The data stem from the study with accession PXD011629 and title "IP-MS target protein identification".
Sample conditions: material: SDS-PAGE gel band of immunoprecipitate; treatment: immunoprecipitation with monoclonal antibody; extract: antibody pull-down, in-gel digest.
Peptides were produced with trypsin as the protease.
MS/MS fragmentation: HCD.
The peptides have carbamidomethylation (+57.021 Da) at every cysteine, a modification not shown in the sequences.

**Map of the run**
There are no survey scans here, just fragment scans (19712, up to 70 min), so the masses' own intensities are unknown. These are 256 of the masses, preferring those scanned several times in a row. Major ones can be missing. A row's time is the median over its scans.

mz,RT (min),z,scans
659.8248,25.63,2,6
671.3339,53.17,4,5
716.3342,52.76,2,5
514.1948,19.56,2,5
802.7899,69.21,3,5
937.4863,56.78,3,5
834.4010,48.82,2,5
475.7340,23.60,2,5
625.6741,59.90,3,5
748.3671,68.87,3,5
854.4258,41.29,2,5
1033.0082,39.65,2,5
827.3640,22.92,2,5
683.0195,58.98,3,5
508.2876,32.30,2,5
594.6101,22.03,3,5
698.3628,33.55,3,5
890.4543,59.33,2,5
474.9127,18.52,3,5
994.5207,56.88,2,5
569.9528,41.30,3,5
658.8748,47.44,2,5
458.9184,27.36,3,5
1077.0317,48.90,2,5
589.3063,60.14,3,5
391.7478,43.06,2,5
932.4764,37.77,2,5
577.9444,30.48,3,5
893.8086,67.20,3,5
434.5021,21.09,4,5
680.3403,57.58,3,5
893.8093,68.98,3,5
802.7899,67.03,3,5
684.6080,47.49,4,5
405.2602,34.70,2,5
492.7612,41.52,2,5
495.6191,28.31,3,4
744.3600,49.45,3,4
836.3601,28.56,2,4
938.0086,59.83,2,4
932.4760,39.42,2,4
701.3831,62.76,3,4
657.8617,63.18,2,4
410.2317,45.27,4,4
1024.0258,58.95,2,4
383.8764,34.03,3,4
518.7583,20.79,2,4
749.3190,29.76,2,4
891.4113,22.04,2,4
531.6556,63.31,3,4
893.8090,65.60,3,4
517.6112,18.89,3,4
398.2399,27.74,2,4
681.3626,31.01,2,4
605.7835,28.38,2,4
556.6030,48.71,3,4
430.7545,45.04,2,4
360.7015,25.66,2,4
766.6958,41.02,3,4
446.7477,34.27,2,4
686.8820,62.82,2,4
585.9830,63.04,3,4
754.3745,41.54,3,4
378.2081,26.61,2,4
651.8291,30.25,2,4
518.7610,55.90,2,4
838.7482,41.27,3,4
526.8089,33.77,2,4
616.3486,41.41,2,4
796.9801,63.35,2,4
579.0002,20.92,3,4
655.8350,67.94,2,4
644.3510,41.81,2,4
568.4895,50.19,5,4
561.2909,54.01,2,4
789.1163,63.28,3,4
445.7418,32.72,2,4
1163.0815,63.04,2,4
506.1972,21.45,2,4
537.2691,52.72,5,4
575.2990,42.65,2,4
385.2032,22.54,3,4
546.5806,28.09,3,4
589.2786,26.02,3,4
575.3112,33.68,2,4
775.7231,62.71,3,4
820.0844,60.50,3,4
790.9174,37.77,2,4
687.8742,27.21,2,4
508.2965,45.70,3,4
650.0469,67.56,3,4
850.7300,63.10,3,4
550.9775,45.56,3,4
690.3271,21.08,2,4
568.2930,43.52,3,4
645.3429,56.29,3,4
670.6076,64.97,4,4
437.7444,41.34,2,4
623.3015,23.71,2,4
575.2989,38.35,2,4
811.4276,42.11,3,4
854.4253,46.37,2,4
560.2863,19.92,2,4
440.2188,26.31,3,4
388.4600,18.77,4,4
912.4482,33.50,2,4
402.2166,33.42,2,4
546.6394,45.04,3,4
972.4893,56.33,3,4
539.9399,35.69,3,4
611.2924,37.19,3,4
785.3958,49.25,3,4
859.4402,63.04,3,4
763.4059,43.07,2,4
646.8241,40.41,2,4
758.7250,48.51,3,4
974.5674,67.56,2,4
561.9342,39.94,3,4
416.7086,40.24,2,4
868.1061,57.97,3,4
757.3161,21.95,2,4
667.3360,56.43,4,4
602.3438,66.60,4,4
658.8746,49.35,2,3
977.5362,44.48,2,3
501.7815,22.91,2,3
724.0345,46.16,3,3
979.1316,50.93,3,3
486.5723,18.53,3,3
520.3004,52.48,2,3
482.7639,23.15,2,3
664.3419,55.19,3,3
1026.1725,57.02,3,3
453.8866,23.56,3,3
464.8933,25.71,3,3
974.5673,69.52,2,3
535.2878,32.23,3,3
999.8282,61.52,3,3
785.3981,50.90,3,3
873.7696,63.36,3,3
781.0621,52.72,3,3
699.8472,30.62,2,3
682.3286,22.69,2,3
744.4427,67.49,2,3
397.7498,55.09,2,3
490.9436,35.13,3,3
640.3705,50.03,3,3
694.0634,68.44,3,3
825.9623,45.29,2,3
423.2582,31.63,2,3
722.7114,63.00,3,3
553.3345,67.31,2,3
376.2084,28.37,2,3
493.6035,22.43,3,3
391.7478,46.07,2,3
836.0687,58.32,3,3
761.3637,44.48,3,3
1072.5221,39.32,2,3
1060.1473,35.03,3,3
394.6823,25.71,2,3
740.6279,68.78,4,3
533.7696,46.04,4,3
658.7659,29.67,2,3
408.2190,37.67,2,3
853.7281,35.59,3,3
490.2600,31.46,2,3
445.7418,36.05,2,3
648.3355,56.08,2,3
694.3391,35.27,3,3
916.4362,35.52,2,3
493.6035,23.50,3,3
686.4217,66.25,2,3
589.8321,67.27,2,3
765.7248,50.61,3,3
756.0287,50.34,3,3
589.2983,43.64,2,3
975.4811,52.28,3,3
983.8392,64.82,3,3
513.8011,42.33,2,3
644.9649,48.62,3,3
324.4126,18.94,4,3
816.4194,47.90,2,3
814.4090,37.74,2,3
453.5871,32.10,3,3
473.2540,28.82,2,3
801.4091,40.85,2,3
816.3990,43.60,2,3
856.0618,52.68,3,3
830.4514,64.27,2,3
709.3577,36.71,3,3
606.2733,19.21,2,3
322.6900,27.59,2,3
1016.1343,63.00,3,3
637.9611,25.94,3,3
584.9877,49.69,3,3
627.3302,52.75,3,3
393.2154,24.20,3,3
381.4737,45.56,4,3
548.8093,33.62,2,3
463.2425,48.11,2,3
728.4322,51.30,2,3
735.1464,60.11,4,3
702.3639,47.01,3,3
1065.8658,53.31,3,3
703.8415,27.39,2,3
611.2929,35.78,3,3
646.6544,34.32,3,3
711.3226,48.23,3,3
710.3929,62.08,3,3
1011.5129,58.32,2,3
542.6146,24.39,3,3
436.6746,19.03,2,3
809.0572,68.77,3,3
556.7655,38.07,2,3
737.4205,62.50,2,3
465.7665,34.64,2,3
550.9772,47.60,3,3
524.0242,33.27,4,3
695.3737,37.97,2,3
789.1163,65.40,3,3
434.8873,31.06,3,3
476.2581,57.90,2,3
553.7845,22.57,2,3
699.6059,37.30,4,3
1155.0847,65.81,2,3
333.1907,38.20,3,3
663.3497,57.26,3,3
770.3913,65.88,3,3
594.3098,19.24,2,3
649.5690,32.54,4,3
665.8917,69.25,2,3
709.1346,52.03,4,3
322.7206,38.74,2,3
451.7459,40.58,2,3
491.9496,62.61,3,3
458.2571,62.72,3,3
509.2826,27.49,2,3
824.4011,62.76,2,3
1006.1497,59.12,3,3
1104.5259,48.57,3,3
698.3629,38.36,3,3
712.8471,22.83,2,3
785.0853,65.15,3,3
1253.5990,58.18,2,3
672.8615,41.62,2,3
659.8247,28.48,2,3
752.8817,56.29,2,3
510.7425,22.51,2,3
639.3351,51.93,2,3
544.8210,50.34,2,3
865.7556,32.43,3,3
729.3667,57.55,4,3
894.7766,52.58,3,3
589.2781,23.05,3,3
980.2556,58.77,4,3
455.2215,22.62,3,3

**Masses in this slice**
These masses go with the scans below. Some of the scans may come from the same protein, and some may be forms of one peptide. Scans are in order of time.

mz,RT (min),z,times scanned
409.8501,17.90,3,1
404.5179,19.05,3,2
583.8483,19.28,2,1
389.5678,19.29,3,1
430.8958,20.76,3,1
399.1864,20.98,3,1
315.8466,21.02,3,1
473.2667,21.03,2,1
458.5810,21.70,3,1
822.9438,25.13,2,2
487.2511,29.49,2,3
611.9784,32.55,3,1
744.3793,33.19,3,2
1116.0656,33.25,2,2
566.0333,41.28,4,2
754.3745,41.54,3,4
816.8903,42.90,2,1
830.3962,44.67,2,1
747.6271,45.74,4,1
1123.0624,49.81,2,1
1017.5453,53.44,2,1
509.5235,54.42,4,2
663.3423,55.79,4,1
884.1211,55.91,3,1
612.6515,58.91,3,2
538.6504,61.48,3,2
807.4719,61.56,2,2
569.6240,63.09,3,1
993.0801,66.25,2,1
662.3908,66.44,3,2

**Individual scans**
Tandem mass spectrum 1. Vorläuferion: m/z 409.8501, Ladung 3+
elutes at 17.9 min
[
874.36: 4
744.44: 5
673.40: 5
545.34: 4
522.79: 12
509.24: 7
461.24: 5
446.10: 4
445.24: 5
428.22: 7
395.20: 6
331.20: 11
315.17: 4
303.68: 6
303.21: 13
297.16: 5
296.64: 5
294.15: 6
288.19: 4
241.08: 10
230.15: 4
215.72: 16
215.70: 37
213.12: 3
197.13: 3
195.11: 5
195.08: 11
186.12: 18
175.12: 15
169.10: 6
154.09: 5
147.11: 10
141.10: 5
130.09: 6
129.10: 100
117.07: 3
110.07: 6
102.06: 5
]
Explained peaks:
y1 147.11
y2 294.15
y3 395.20
y4 509.24
b2 186.12
b3 315.17
y1-H2O 129.10
y1-NH3 130.09
y2-CH4SO 230.15
y3-CH4SO 331.20
y4-CH4SO 445.24
b2-NH3 169.10
b3-H2O 297.16
imm. E 102.06
Candidate sequences:
1. GKEEQM[Oxidation]NTM[Oxidation]K	99%

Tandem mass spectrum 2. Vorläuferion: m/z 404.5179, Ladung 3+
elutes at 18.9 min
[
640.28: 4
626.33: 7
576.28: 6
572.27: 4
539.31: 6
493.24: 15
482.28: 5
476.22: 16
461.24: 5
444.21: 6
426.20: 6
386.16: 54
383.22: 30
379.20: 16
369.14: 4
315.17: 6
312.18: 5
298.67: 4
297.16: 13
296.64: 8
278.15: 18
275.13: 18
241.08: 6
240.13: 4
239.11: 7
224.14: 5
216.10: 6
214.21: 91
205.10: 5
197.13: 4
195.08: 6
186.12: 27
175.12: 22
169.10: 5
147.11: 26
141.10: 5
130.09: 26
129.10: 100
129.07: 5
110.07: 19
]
Compared with scan 1, the neutral mass is about 16.00 Da lighter. Recurring here: scan 1's b2, b3 and y1. Moved by the same mass: scan 1's y2 to 278.15, y3 to 379.20, y4 to 493.24.
Explained peaks:
y1 147.11
y2 278.15
y3 379.20
y4 493.24
y5 640.28
b2 186.12
b3 315.17
b4 444.21
b5 572.27
y1-H2O 129.10
y1-NH3 130.09
y4-NH3 476.22
y5-CH4SO 576.28
b2-NH3 169.10
b3-H2O 297.16
b4-H2O 426.20
Candidate sequences:
1. GKEEQM[Oxidation]NTMK	99%
Likely interfering peptide: THTTM[Oxidation]SGVAHR [z=3] - y1 175.12, b2 239.11, y2 312.18, y3 383.22, y4 482.28, y5 539.31, y6 626.33

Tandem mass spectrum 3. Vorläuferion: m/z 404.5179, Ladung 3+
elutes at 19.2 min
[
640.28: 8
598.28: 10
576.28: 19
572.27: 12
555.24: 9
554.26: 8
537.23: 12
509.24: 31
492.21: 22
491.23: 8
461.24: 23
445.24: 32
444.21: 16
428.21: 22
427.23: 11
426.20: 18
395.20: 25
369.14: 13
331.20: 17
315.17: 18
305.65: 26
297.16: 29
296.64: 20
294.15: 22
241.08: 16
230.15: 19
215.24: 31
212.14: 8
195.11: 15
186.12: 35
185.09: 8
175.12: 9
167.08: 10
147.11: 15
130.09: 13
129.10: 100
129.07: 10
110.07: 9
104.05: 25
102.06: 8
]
Same precursor as scan 2 and at about the same time. A modification may sit on another residue here, which would move the fragments between the two sites. Shared peaks include scan 2's b2, b3, b4, b5, y1 and y5.
Explained peaks:
y1 147.11
y2 294.15
y3 395.20
y4 509.24
y5 640.28
b2 186.12
b3 315.17
b4 444.21
b5 572.27
y1-H2O 129.10
y1-NH3 130.09
y2-CH4SO 230.15
y3-CH4SO 331.20
y4-CH4SO 445.24
y4-H2O 491.23
y4-NH3 492.21
y5-CH4SO 576.28
b3-H2O 297.16
b4-H2O 426.20
b5-H2O 554.26
b5-NH3 555.24
imm. E 102.06
imm. M 104.05
Candidate sequences:
1. GKEEQMNTM[Oxidation]K	99%

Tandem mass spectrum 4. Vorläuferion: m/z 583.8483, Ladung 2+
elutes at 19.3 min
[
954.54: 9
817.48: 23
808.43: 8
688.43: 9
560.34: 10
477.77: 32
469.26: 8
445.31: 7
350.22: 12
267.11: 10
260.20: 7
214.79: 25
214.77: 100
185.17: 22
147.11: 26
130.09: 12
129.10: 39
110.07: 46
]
Explained peaks:
y1 147.11
y2 260.20
y4 445.31
y5 560.34
y6 688.43
y7 817.48
y8 954.54
y8^2 477.77
b3 350.22
y1-H2O 129.10
y1-NH3 130.09
y8-NH3^2 469.26
a2 185.17
internal-HE 267.11
imm. H 110.07
Candidate sequences:
1. VIHEKDGKIK	99%

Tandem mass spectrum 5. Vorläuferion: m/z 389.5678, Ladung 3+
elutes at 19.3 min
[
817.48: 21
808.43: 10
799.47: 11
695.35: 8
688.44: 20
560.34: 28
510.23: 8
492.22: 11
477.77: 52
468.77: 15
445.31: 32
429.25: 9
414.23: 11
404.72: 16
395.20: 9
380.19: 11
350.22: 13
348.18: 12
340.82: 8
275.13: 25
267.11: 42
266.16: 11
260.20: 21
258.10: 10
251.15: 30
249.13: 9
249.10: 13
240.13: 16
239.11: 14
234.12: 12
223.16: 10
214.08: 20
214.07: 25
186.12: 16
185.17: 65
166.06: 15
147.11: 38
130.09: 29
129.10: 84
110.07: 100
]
The same neutral mass as scan 4, in a different charge state and at about the same time. Shared peaks include that scan's b3, y1, y2, y4, y5, y6, y7 and y8^2.
Explained peaks:
y1 147.11
y2 260.20
y4 445.31
y4^2 223.16
y5 560.34
y6 688.44
y7 817.48
y8^2 477.77
b3 350.22
b4^2 240.13
y1-H2O 129.10
y1-NH3 130.09
y7-H2O 799.47
y8-H2O^2 468.77
a2 185.17
internal-GK 186.12
internal-HE-CO 239.11
internal-HE-H2O 249.10
internal-IH 251.15
internal-HE 267.11
internal-IHE 380.19
internal-HEK 395.20
internal-DGKI 414.23
internal-KDGK 429.25
internal-HEKD 510.23
imm. H 110.07
Candidate sequences:
1. VIHEKDGKIK	99%

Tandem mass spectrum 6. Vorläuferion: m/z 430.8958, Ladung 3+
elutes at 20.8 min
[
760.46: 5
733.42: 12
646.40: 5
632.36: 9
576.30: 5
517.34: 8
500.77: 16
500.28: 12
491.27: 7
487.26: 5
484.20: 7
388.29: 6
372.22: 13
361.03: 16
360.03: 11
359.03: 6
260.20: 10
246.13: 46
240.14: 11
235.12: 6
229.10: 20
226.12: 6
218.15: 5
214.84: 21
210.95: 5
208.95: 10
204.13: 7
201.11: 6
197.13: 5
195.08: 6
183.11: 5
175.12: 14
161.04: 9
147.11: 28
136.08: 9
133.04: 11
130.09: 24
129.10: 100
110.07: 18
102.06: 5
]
Explained peaks:
y1 147.11
y2 260.20
y3 388.29
y4 517.34
y5 632.36
y6 760.46
y1-H2O 129.10
y1-NH3 130.09
y8-H2O^2 500.28
y8-NH3^2 500.77
a1 133.04
a2 246.13
imm. E 102.06
Candidate sequences:
1. CIQEKDEKLK	99%

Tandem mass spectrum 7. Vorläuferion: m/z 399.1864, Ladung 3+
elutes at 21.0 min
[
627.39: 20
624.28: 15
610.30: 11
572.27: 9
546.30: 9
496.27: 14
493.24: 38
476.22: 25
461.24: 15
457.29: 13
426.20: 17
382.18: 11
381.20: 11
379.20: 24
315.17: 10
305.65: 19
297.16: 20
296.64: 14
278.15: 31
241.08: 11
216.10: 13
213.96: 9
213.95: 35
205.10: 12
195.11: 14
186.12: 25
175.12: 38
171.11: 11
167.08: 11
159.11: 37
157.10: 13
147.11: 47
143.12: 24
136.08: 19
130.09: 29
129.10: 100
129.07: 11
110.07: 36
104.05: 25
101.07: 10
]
Compared with scan 2, this peptide measures about 15.99 Da lighter. The peaks in common include that scan's b2, b3, b5, y1, y2, y3 and y4. Shifted by that mass: scan 2's y5 to 624.28.
Explained peaks:
y1 147.11
y2 278.15
y3 379.20
y4 493.24
y5 624.28
b2 186.12
b3 315.17
b5 572.27
y1-H2O 129.10
y1-NH3 130.09
y4-NH3 476.22
b3-H2O 297.16
b4-H2O 426.20
imm. Q 101.07
imm. M 104.05
Candidate sequences:
1. GKEEQMNTMK	99%

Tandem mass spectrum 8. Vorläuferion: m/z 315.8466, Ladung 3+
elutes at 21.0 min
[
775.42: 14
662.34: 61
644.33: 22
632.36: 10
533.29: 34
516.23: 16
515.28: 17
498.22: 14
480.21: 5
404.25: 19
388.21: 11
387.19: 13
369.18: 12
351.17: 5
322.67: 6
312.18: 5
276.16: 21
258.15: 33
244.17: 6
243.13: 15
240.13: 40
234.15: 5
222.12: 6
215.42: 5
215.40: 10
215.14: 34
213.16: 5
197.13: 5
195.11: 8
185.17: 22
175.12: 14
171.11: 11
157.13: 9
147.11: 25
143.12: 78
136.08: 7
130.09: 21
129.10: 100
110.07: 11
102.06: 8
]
Explained peaks:
y1 147.11
y2 276.16
y3 404.25
y4 533.29
y5 662.34
y6 775.42
y6^2 388.21
b2 171.11
y1-H2O 129.10
y1-NH3 130.09
y2-H2O 258.15
y4-H2O 515.28
y5-H2O 644.33
y5-H2O^2 322.67
a2 143.12
internal-VL-CO 185.17
internal-VL 213.16
internal-LE-CO 215.14
internal-LE 243.13
internal-EEK-H2O 369.18
internal-EEK 387.19
internal-EEKE 516.23
imm. E 102.06
Candidate sequences:
1. AVLEEKEK	99%

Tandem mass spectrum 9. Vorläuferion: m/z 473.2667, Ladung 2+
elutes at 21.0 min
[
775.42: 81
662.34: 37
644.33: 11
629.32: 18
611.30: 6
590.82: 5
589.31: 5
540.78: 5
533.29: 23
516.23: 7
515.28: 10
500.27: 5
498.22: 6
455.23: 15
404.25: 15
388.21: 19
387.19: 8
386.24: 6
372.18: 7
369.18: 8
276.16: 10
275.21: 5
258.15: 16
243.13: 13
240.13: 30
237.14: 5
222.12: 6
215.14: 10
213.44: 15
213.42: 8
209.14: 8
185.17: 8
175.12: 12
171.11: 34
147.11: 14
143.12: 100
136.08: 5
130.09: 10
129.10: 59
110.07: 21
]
Same neutral mass as scan 8, at another charge and at about the same time. Shared peaks include that scan's b2, y1, y2, y3, y4, y5, y6 and y6^2.
Explained peaks:
y1 147.11
y2 276.16
y3 404.25
y4 533.29
y5 662.34
y6 775.42
y6^2 388.21
b2 171.11
y1-H2O 129.10
y1-NH3 130.09
y2-H2O 258.15
y3-H2O 386.24
y4-H2O 515.28
y5-H2O 644.33
a2 143.12
internal-LE-CO 215.14
internal-LE 243.13
internal-EEK-H2O 369.18
internal-LEE 372.18
internal-EEK 387.19
internal-LEEK 500.27
internal-EEKE 516.23
Candidate sequences:
1. AVLEEKEK	99%

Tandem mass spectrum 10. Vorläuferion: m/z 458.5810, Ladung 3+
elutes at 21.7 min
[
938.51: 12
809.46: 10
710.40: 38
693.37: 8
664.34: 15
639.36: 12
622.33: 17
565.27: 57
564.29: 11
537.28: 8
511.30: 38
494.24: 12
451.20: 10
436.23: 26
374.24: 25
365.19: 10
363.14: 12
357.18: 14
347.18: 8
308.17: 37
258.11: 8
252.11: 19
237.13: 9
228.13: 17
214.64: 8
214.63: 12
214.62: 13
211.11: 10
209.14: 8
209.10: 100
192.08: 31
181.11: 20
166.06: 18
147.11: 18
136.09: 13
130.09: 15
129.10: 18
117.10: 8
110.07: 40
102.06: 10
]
Explained peaks:
y1 147.11
y3 374.24
y4 511.30
y5 639.36
y6 710.40
y7 809.46
y8 938.51
b2 209.10
b3 308.17
b4 436.23
b5 565.27
b6 664.34
y1-H2O 129.10
y1-NH3 130.09
y5-NH3 622.33
y6-NH3 693.37
a2 181.11
a5 537.28
internal-HV-CO 209.14
internal-VQ 228.13
internal-HV 237.13
internal-HN 252.11
internal-QE 258.11
internal-VQE 357.18
internal-HVQ 365.19
internal-AQHN 451.20
internal-HVQE 494.24
imm. E 102.06
imm. H 110.07
Candidate sequences:
1. AHVQEVAQHNLK	99%

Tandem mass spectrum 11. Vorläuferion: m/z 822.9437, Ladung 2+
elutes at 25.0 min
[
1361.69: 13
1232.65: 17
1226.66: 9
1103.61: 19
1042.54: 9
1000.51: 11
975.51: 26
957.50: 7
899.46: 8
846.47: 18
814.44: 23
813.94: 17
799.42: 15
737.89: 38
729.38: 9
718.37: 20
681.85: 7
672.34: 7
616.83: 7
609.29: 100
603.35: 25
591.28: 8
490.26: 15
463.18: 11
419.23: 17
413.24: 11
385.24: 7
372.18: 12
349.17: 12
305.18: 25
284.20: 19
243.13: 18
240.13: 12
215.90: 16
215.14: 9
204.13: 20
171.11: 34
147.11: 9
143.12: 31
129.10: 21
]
Against scan 9, the neutral mass is about 699.35 Da heavier. Recurring here: that scan's b2 and y1. Shifted by that mass, divided by the ion's charge: scan 9's y2 to 975.51 (y9 here), y3 to 1103.61 (y10 here), y4 to 1232.65 (y11 here), y5 to 1361.69 (y12 here), y6^2 to 737.89 (y13^2 here).
Explained peaks:
y1 147.11
y2 204.13
y3 305.18
y4 419.23
y5 490.26
y6 603.35
y7 718.37
y8 846.47
y9 975.51
y10 1103.61
y11 1232.65
y11^2 616.83
y12 1361.69
y13^2 737.89
b2 171.11
b3 284.20
b4 413.24
b7 799.42
b9 1042.54
b11 1226.66
y1-H2O 129.10
y9-H2O 957.50
y12-H2O^2 672.34
y13-NH3^2 729.38
a2 143.12
a4 385.24
precursor-H2O^2 813.94
precursor-NH3^2 814.44
internal-LE-CO 215.14
internal-LE 243.13
internal-LEE 372.18
Candidate sequences:
1. AVLEEKEKDLANTGK	99%

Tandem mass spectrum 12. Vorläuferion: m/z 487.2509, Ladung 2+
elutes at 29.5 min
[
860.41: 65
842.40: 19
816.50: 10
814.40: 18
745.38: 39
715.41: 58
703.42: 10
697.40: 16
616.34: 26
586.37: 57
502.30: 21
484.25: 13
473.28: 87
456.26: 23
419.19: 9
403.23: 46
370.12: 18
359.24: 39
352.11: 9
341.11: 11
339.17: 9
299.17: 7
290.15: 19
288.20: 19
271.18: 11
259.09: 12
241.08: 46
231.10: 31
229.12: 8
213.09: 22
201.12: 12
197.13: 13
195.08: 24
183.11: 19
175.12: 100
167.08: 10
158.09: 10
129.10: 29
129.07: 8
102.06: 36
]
Explained peaks:
y1 175.12
y2 288.20
y3 359.24
y4 473.28
y5 586.37
y6 715.41
b2 259.09
y1-NH3 158.09
y2-NH3 271.18
y4-NH3 456.26
y6-H2O 697.40
b2-H2O 241.08
b3-H2O 370.12
a1 102.06
a2 231.10
internal-LNA 299.17
Candidate sequences:
1. EEELNAIR	99%

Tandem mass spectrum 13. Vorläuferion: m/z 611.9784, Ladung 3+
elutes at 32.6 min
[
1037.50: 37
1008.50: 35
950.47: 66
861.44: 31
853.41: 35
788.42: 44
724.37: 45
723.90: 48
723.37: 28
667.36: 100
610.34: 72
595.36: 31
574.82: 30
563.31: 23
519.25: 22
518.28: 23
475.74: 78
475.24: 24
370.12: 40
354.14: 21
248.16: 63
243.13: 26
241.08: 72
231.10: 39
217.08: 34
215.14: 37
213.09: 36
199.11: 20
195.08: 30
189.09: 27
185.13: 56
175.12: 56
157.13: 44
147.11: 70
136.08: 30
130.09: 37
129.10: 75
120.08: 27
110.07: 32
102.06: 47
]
Explained peaks:
y1 147.11
y2 248.16
y9^2 518.28
y10^2 574.82
y11^2 610.34
y12^2 667.36
y13^2 723.90
y14^2 788.42
y1-H2O 129.10
y1-NH3 130.09
y8-H2O 861.44
b2-H2O 241.08
b3-H2O 370.12
a1 102.06
a2 231.10
internal-AI-CO 157.13
internal-AI 185.13
internal-LT 215.14
internal-EL 243.13
Candidate sequences:
1. EEELNAIRTENSSLTK	99%

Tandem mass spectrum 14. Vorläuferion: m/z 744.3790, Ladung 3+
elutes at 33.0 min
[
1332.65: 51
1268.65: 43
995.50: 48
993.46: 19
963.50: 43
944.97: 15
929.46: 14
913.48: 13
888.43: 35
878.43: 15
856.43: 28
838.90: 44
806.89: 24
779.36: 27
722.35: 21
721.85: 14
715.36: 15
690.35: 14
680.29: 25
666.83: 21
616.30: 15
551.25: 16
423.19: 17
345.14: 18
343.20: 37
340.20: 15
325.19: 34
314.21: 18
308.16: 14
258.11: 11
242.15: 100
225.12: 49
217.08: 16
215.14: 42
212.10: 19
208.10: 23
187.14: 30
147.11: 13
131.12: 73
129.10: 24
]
Explained peaks:
y1 147.11
y3 423.19
y4 551.25
y5 680.29
y6 779.36
y7 878.43
y8 993.46
y11 1332.65
y11^2 666.83
y14^2 838.90
y15^2 888.43
y16^2 944.97
y17^2 995.50
b2 242.15
b3 343.20
y1-H2O 129.10
y5-CH4SO 616.30
y6-CH4SO 715.36
y8-CH4SO 929.46
y11-CH4SO 1268.65
y12-H2O^2 721.85
y12-NH3^2 722.35
y14-CH4SO^2 806.89
y15-CH4SO^2 856.43
y17-CH4SO^2 963.50
b2-NH3 225.12
b3-H2O 325.19
internal-TL-CO 187.14
internal-PN 212.10
internal-TL 215.14
internal-SE 217.08
internal-EQ 258.11
internal-TLV 314.21
internal-PNK 340.20
internal-SEQ 345.14
Candidate sequences:
1. LQTLVSEQPNKDVVEQM[Oxidation]EK	99%

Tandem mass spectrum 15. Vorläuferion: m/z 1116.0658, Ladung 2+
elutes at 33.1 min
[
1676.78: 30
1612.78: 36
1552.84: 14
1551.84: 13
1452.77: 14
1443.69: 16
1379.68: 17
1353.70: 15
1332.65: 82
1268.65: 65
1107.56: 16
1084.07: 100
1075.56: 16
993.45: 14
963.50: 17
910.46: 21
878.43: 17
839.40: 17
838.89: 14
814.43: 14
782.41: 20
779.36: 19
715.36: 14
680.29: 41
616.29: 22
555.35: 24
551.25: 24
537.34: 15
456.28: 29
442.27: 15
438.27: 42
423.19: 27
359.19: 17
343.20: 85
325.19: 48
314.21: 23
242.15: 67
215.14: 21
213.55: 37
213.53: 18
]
Same neutral mass as scan 14, in a different charge state and at about the same time. Shared peaks include that scan's y3, y4, y5, y6, y7, y8, y11 and y14^2.
Explained peaks:
y3 423.19
y4 551.25
y5 680.29
y6 779.36
y7 878.43
y8 993.45
y11 1332.65
y14 1676.78
y14^2 838.89
b2 242.15
b3 343.20
b4 456.28
b5 555.35
b12 1353.70
b13 1452.77
b14 1551.84
y3-CH4SO 359.19
y5-CH4SO 616.29
y6-CH4SO 715.36
y7-CH4SO 814.43
y11-CH4SO 1268.65
y12-NH3 1443.69
y14-CH4SO 1612.78
b3-H2O 325.19
b4-H2O 438.27
b5-H2O 537.34
precursor-CH4SO^2 1084.07
precursor-NH3^2 1107.56
internal-TL 215.14
internal-TLV 314.21
internal-QTLV 442.27
y14^2 13C 839.40
b14 13C 1552.84
Candidate sequences:
1. LQTLVSEQPNKDVVEQM[Oxidation]EK	99%

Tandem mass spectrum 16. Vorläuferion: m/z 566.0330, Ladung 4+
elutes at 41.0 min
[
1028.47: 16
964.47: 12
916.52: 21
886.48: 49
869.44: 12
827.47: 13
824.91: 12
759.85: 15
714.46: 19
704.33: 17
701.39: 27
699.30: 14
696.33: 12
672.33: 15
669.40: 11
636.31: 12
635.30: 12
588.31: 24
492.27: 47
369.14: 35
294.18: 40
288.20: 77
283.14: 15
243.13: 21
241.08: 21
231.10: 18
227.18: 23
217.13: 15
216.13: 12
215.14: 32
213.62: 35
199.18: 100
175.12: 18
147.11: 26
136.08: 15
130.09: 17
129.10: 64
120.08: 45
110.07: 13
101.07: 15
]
Explained peaks:
y1 147.11
y2 294.18
y5 699.30
y8 1028.47
y11^2 704.33
y13^2 824.91
b2 227.18
y1-H2O 129.10
y1-NH3 130.09
y5-CH4SO 635.30
y8-CH4SO 964.47
y11-CH4SO^2 672.33
y12-NH3^2 759.85
a2 199.18
imm. Q 101.07
imm. H 110.07
imm. F 120.08
Candidate sequences:
1. LLEEQLQHEISNKM[Oxidation]EEFK	90%

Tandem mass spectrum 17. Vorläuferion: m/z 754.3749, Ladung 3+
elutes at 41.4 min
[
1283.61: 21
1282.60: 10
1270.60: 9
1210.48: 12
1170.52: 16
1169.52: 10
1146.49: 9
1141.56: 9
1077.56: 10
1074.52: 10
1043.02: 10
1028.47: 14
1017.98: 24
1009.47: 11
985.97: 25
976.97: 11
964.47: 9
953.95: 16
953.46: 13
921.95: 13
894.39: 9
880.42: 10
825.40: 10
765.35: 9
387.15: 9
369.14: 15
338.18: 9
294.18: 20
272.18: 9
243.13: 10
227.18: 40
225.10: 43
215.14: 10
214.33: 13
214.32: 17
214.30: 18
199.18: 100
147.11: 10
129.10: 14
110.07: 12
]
The same neutral mass as scan 16, at another charge and at about the same time. Recurring here: scan 16's b2, y1, y2 and y8.
Explained peaks:
y1 147.11
y2 294.18
y8 1028.47
y9 1141.56
y10 1270.60
y15^2 953.46
y16^2 1017.98
y17^2 1074.52
b2 227.18
y1-H2O 129.10
y8-CH4SO 964.47
y9-CH4SO 1077.56
y14-NH3^2 880.42
y16-CH4SO^2 985.97
y16-NH3^2 1009.47
a2 199.18
internal-LE-CO 215.14
internal-LE 243.13
internal-EEQ-H2O 369.14
internal-EEQ 387.15
imm. H 110.07
y15^2 13C 953.95
Candidate sequences:
1. LLEEQLQHEISNKM[Oxidation]EEFK	90%

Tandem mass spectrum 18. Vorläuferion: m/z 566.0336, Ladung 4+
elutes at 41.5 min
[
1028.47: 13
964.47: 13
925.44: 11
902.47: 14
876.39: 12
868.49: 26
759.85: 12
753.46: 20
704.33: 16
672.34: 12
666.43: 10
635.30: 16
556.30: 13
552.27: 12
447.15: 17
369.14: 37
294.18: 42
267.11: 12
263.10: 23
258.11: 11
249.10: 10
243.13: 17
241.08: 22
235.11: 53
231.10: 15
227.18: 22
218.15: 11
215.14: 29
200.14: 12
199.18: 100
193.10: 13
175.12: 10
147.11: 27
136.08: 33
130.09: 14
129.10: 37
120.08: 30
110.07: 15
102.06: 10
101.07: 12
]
The same precursor as scan 16 and at about the same time. The peaks in common include scan 16's b2, y1, y2, y8 and y11^2.
Explained peaks:
y1 147.11
y2 294.18
y4 552.27
y8 1028.47
y11^2 704.33
b2 227.18
y1-H2O 129.10
y1-NH3 130.09
y5-CH4SO 635.30
y8-CH4SO 964.47
y11-CH4SO^2 672.34
y12-NH3^2 759.85
a2 199.18
imm. Q 101.07
imm. E 102.06
imm. H 110.07
imm. F 120.08
Candidate sequences:
1. LLEEQLQHEISNKM[Oxidation]EEFK	90%

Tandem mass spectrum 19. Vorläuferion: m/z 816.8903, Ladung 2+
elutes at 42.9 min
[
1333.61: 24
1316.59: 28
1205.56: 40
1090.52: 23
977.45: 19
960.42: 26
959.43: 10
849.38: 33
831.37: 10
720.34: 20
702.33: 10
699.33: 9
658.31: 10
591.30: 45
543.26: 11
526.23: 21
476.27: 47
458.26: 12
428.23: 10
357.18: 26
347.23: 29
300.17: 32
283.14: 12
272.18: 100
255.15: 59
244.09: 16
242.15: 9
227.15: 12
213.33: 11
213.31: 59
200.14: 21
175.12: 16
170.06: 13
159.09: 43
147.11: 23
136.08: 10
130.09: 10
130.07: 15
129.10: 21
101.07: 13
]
Explained peaks:
y1 147.11
y3 347.23
y4 476.27
y5 591.30
y6 720.34
y7 849.38
y8 977.45
y9 1090.52
y10 1205.56
y11 1333.61
b2 300.17
b3 428.23
b4 543.26
y1-H2O 129.10
y1-NH3 130.09
y4-H2O 458.26
y6-H2O 702.33
y7-H2O 831.37
y8-H2O 959.43
y8-NH3 960.42
y11-NH3 1316.59
y11-H2O^2 658.31
b4-NH3 526.23
a2 272.18
internal-LQ 242.15
internal-QD 244.09
internal-LQD 357.18
imm. Q 101.07
imm. W 159.09
Candidate sequences:
1. WLQDLQEEN[Deamidated]ESLK	99%

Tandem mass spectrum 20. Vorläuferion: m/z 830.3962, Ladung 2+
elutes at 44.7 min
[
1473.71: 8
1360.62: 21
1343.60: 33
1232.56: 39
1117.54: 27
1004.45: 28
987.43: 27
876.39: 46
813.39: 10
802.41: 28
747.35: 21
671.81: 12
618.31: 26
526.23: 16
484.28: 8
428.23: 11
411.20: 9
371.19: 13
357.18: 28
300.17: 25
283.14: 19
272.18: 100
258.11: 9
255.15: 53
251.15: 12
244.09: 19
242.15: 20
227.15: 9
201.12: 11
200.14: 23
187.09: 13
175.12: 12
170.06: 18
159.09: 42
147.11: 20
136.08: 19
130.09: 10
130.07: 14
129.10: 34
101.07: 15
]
Relative to scan 19, this peptide measures about 27.01 Da heavier. The peaks in common include scan 19's b2, b3 and y1. Shifted by that mass: that scan's y5 to 618.31, y6 to 747.35, y7 to 876.39, y8 to 1004.45, y9 to 1117.54.
Explained peaks:
y1 147.11
y5 618.31
y6 747.35
y7 876.39
y8 1004.45
y9 1117.54
y10 1232.56
y11 1360.62
y12 1473.71
b2 300.17
b3 428.23
y1-H2O 129.10
y1-NH3 130.09
y8-NH3 987.43
y11-NH3 1343.60
y11-H2O^2 671.81
b3-NH3 411.20
b4-NH3 526.23
a2 272.18
internal-LQ 242.15
internal-QD 244.09
internal-QE 258.11
internal-LQD 357.18
internal-LQE 371.19
imm. Q 101.07
imm. W 159.09
Candidate sequences:
1. WLQDLQEENES[Formyl]LK	85%
2. something else	15%

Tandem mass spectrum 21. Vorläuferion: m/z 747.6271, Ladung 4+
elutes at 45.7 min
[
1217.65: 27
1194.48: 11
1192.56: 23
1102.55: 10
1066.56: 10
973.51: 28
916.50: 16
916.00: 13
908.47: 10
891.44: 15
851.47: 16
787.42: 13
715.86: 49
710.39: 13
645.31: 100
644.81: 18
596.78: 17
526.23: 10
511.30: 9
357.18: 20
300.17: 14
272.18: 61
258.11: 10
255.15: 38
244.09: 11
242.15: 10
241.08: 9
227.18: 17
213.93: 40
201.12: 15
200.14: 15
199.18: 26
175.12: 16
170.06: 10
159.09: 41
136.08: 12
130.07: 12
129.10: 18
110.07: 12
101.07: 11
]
Explained peaks:
y4 511.30
y6 710.39
y9 1066.56
y15^2 851.47
y16^2 916.00
y17^2 973.51
y19^2 1102.55
b2 300.17
y1-H2O 129.10
b4-NH3 526.23
a2 272.18
internal-LQD 357.18
imm. Q 101.07
imm. H 110.07
imm. W 159.09
y16^2 13C 916.50
Candidate sequences:
1. WLQDLQEEN[Deamidated]ESLKAHVQEVAQHNLK	90%

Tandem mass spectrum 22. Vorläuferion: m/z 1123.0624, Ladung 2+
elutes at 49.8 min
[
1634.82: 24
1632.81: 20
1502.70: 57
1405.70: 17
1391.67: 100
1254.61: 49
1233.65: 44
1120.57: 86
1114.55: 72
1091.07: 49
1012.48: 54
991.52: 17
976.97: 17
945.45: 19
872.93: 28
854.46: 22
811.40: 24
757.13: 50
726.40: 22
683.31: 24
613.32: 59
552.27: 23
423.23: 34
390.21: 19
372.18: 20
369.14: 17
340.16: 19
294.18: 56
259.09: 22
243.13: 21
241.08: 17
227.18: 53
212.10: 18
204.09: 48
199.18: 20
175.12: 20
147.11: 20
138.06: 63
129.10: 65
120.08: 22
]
Relative to scan 17, this peptide measures about 15.99 Da lighter. Shared peaks include scan 17's b2, y1 and y2. Shifted by that mass, divided by the ion's charge: that scan's y8 to 1012.48, y10 to 1254.61, y15^2 to 945.45.
Explained peaks:
y1 147.11
y2 294.18
y3 423.23
y4 552.27
y5 683.31
y6 811.40
y8 1012.48
y10 1254.61
y11 1391.67
y13 1632.81
y15^2 945.45
b2 227.18
b5 613.32
b6 726.40
b7 854.46
b8 991.52
b9 1120.57
b10 1233.65
y1-H2O 129.10
y12-NH3 1502.70
a2 199.18
precursor-NH3^2 1114.55
internal-EE-H2O 241.08
internal-LE 243.13
internal-EE 259.09
internal-LEE 372.18
imm. F 120.08
Candidate sequences:
1. LLEEQLQHEISNKMEEFK	99%

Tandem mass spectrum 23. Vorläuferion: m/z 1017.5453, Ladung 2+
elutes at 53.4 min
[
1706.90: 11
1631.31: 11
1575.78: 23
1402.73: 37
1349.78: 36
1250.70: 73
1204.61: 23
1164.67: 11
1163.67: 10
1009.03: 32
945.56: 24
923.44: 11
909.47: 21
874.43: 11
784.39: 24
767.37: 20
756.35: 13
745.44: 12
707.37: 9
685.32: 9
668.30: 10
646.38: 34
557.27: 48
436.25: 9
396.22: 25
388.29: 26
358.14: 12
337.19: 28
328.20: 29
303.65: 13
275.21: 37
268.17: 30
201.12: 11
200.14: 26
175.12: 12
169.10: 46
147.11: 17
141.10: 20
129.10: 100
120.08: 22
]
Explained peaks:
y1 147.11
y2 275.21
y3 388.29
y5 646.38
y6 745.44
y8 945.56
y10 1163.67
y11 1250.70
y15 1706.90
b2 200.14
b3 328.20
b5 557.27
b6 685.32
b7 784.39
y1-H2O 129.10
y16-NH3^2 909.47
b6-NH3 668.30
b7-NH3 767.37
precursor-NH3^2 1009.03
internal-SL 201.12
internal-QND 358.14
imm. F 120.08
y10 13C 1164.67
Candidate sequences:
1. AKQNDQVSFASLVEELKK	99%

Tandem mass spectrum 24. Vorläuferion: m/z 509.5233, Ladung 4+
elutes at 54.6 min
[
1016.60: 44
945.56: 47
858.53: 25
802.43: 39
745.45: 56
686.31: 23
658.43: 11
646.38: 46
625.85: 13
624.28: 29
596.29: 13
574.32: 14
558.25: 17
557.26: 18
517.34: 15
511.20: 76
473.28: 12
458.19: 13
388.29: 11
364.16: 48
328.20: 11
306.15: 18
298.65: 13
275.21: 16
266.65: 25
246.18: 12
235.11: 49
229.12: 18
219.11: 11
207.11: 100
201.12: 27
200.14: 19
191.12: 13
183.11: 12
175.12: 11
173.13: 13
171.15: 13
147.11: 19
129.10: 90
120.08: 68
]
Relative to scan 23, the neutral mass is about 0.99 Da heavier. The peaks in common include that scan's b2, b3, y1, y2, y3, y5, y6 and y8. Moved by the same mass: that scan's b5 to 558.25, b6 to 686.31.
Explained peaks:
y1 147.11
y2 275.21
y3 388.29
y4 517.34
y5 646.38
y6 745.45
y7 858.53
y8 945.56
y8^2 473.28
y9 1016.60
y11^2 625.85
b2 200.14
b3 328.20
b5 558.25
b6 686.31
y1-H2O 129.10
b2-NH3 183.11
internal-SL-CO 173.13
internal-FA-CO 191.12
internal-SL 201.12
internal-SF-CO 207.11
internal-FA 219.11
internal-VE 229.12
internal-SF 235.11
internal-SFA 306.15
internal-N[Deamidated]DQV 458.19
imm. F 120.08
Candidate sequences:
1. AKQN[Deamidated]DQVSFASLVEELKK	90%

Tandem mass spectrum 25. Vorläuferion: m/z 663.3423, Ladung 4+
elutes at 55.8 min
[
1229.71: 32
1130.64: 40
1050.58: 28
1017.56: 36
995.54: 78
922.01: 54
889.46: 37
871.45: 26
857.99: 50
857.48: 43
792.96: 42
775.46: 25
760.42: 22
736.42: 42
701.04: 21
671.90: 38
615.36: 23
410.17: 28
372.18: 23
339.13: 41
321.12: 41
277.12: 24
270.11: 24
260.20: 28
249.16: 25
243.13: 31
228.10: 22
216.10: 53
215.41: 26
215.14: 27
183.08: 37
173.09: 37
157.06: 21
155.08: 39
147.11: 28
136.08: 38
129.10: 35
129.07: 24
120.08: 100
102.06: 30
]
Explained peaks:
y1 147.11
y2 260.20
y6 760.42
y7 889.46
y8 1017.56
y9 1130.64
y10 1229.71
y10^2 615.36
y11^2 671.90
y12^2 736.42
y13^2 792.96
y14^2 857.48
y15^2 922.01
y16^2 995.54
y1-H2O 129.10
y7-H2O 871.45
b2-H2O 183.08
b3-H2O 270.11
a1 102.06
a2 173.09
internal-EL-CO 215.14
internal-SQ 216.10
internal-EL 243.13
internal-FE 277.12
internal-EEL 372.18
imm. F 120.08
y14^2 13C 857.99
Candidate sequences:
1. EASSASQFEELEIVLKEKENELK	99%

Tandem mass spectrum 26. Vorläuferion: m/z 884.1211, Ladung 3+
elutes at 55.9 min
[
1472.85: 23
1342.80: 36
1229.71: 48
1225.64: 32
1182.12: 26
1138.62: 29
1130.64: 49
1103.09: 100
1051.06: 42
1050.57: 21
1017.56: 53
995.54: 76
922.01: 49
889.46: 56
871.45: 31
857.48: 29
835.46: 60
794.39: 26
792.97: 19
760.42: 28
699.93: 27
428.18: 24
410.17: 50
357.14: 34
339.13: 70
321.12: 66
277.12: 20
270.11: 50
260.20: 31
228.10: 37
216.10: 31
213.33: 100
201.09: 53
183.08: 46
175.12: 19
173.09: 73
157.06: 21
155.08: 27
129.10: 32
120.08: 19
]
The same neutral mass as scan 25, in a different charge state and at about the same time. The peaks in common include that scan's y7, y8, y9, y10, y13^2, y14^2, y15^2 and y16^2.
Explained peaks:
y2 260.20
y6 760.42
y7 889.46
y8 1017.56
y9 1130.64
y10 1229.71
y11 1342.80
y13^2 792.97
y14^2 857.48
y15^2 922.01
y16^2 995.54
y18^2 1103.09
y19^2 1138.62
y20^2 1182.12
y21^2 1225.64
b2 201.09
y1-H2O 129.10
y7-H2O 871.45
y17-H2O^2 1050.57
y17-NH3^2 1051.06
b2-H2O 183.08
b3-H2O 270.11
b4-H2O 357.14
b5-H2O 428.18
a2 173.09
internal-SQ 216.10
internal-FE 277.12
imm. F 120.08
Candidate sequences:
1. EASSASQFEELEIVLKEKENELK	99%

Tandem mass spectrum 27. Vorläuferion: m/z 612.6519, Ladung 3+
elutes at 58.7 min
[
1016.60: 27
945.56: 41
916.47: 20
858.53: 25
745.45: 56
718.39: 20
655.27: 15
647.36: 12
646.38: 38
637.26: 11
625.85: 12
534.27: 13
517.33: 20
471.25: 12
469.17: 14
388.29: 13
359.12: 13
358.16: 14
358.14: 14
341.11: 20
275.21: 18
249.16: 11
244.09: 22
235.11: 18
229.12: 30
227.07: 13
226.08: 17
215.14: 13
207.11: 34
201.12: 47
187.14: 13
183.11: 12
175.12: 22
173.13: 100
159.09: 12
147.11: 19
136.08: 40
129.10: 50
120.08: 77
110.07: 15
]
Compared with scan 24, the neutral mass is about 199.13 Da lighter. Shared peaks include scan 24's y3, y4, y5, y6, y7, y8, y9 and y11^2. Moved by the same mass: scan 24's b5 to 359.12 (b3 here).
Explained peaks:
y1 147.11
y2 275.21
y3 388.29
y4 517.33
y5 646.38
y6 745.45
y7 858.53
y8 945.56
y9 1016.60
y11^2 625.85
b2 244.09
b3 359.12
y1-H2O 129.10
b2-H2O 226.08
b2-NH3 227.07
b3-H2O 341.11
b4-H2O 469.17
b6-H2O 655.27
internal-SL-CO 173.13
internal-SL-H2O 183.11
internal-SL 201.12
internal-SF-CO 207.11
internal-VE 229.12
internal-SF 235.11
internal-VEE 358.16
internal-LVEE 471.25
imm. F 120.08
Candidate sequences:
1. QN[Deamidated]DQVSFASLVEELKK	80%
2. Q[Deamidated]NDQVSFASLVEELKK	15%
The fragments leave the site open.

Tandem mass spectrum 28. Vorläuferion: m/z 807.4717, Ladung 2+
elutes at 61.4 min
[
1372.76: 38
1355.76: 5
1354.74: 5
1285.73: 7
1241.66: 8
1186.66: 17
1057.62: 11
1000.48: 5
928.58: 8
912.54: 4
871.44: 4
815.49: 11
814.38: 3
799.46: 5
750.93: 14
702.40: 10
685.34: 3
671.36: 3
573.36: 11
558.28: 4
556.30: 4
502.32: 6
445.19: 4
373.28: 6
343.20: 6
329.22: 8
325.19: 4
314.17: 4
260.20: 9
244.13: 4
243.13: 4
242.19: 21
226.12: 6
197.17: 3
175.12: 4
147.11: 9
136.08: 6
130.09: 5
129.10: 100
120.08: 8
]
Explained peaks:
y1 147.11
y2 260.20
y3 373.28
y4 502.32
y5 573.36
y6 702.40
y7 815.49
y8 928.58
y9 1057.62
y10 1186.66
y11 1285.73
y12 1372.76
y13^2 750.93
b2 242.19
b3 329.22
b7 799.46
b8 912.54
b11 1241.66
b12 1354.74
y1-H2O 129.10
y1-NH3 130.09
internal-EL 243.13
internal-LEA 314.17
internal-SVEE 445.19
b12 13C 1355.76
Candidate sequences:
1. IKSVEELLEAELLK	99%

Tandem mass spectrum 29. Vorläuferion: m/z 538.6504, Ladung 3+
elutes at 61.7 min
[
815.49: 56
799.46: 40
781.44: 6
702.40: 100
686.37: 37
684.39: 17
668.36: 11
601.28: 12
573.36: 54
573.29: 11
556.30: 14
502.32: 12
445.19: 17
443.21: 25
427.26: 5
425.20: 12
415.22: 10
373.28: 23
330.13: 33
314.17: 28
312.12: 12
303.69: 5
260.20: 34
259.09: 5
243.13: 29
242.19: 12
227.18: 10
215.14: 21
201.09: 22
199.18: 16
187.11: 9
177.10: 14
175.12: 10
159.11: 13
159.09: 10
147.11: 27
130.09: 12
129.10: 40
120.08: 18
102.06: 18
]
Same neutral mass as scan 28, at another charge and at about the same time. Shared peaks include that scan's b7, y1, y2, y3, y4, y5, y6 and y7.
Explained peaks:
y1 147.11
y2 260.20
y3 373.28
y4 502.32
y5 573.36
y6 702.40
y7 815.49
b2 242.19
b6 686.37
b7 799.46
y1-H2O 129.10
y1-NH3 130.09
y6-H2O 684.39
b6-H2O 668.36
b7-H2O 781.44
internal-SV-CO 159.11
internal-SV 187.11
internal-LL-CO 199.18
internal-EA 201.09
internal-EL-CO 215.14
internal-LL 227.18
internal-EL 243.13
internal-EE 259.09
internal-EAE-H2O 312.12
internal-LEA 314.17
internal-EAE 330.13
internal-LLEA 427.26
internal-LEAE 443.21
internal-SVEE 445.19
imm. E 102.06
Candidate sequences:
1. IKSVEELLEAELLK	99%

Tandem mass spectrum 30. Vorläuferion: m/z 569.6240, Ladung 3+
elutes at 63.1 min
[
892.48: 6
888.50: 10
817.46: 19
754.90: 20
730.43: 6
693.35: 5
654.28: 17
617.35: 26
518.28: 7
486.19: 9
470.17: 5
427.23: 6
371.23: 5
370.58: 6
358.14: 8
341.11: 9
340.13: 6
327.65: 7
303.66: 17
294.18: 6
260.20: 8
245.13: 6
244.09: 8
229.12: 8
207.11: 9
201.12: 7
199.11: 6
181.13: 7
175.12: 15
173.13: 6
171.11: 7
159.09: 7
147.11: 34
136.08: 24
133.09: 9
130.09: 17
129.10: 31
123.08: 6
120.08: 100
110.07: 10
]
Explained peaks:
y1 147.11
y2 260.20
y4 518.28
y5 617.35
y6 730.43
y7 817.46
y8 888.50
b3 358.14
b4 486.19
y1-H2O 129.10
y1-NH3 130.09
y3-H2O 371.23
b3-H2O 340.13
b3-NH3 341.11
b6-H2O 654.28
internal-SL-CO 173.13
internal-SL 201.12
internal-VE 229.12
internal-DQ 244.09
imm. F 120.08
Candidate sequences:
1. QNDQVSFASLVEELK	99%

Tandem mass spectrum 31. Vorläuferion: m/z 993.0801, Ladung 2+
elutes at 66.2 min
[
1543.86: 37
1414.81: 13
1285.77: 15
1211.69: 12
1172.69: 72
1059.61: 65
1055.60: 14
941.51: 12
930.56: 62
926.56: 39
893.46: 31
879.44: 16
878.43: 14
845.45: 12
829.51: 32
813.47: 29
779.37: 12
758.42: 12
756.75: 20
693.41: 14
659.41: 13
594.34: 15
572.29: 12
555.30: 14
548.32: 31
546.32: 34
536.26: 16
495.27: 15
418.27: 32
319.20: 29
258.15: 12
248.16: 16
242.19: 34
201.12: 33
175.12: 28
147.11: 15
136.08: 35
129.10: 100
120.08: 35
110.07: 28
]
Explained peaks:
y1 147.11
y2 248.16
y3 319.20
y4 418.27
y5 546.32
y6 659.41
y8 829.51
y9 930.56
y10 1059.61
y11 1172.69
y12 1285.77
y13 1414.81
y14 1543.86
b2 242.19
b7 813.47
b8 926.56
b9 1055.60
y1-H2O 129.10
internal-TV 201.12
Candidate sequences:
1. LKTVEELLETGLIQVATK	99%

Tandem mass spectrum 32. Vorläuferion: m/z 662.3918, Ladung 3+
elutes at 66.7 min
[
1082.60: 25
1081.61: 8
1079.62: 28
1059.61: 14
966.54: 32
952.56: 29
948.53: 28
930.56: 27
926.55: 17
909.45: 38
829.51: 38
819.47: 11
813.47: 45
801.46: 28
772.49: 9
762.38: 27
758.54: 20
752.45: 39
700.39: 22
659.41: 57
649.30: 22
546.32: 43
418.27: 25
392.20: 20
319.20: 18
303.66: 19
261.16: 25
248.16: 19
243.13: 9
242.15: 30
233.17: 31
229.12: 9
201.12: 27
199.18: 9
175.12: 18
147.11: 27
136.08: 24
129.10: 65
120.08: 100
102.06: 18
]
Same neutral mass as scan 31, in a different charge state and at about the same time. Shared peaks include that scan's y2, y3, y4, y5, y6, y8, y9 and y10.
Explained peaks:
y1 147.11
y2 248.16
y3 319.20
y4 418.27
y5 546.32
y6 659.41
y7 772.49
y8 829.51
y9 930.56
y10 1059.61
b6 700.39
b7 813.47
b8 926.55
y1-H2O 129.10
y4-NH3^2 201.12
imm. E 102.06
Candidate sequences:
1. LKTVEELLETGLIQVATK	99%

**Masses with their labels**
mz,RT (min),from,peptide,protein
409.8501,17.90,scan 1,GKEEQM[Oxidation]NTM[Oxidation]K,KTN1
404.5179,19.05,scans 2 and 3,GKEEQM[Oxidation]NTMK,KTN1
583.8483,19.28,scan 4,VIHEKDGKIK,KTN1
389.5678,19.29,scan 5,VIHEKDGKIK,KTN1
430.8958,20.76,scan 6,CIQEKDEKLK,KTN1
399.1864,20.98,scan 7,GKEEQMNTMK,KTN1
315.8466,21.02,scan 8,AVLEEKEK,KTN1
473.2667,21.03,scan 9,AVLEEKEK,KTN1
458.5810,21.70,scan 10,AHVQEVAQHNLK,KTN1
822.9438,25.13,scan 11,AVLEEKEKDLANTGK,KTN1
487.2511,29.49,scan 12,EEELNAIR,KTN1
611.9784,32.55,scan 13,EEELNAIRTENSSLTK,KTN1
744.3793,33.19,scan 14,LQTLVSEQPNKDVVEQM[Oxidation]EK,KTN1
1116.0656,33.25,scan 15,LQTLVSEQPNKDVVEQM[Oxidation]EK,KTN1
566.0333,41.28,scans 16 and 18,LLEEQLQHEISNKM[Oxidation]EEFK,KTN1
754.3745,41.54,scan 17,LLEEQLQHEISNKM[Oxidation]EEFK,KTN1
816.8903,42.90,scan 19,WLQDLQEEN[Deamidated]ESLK,KTN1
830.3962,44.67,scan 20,WLQDLQEENES[Formyl]LK,KTN1
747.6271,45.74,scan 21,WLQDLQEEN[Deamidated]ESLKAHVQEVAQHNLK,KTN1
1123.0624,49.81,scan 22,LLEEQLQHEISNKMEEFK,KTN1
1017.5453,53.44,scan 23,AKQNDQVSFASLVEELKK,KTN1
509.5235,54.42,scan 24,AKQN[Deamidated]DQVSFASLVEELKK,KTN1
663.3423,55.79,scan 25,EASSASQFEELEIVLKEKENELK,KTN1
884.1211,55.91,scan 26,EASSASQFEELEIVLKEKENELK,KTN1
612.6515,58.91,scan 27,QN[Deamidated]DQVSFASLVEELKK (site uncertain),KTN1
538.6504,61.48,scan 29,IKSVEELLEAELLK,KTN1
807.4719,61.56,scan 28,IKSVEELLEAELLK,KTN1
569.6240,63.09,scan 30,QNDQVSFASLVEELK,KTN1
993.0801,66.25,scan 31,LKTVEELLETGLIQVATK,KTN1
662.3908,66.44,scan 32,LKTVEELLETGLIQVATK,KTN1

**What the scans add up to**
- Scans 1, 2, 3, 4, 5, 6, 7, 8, 9, 10, 11, 12, 13, 14, 15, 16, 17, 18, 19, 20, 21, 22, 23, 24, 25, 26, 27, 28, 29, 30, 31 and 32: 18 peptides of Kinectin (KTN1, Q86UP2, Homo sapiens). These scans cover residues 684-701, 717-777, 784-823 and 871-943 of its 1357 residues.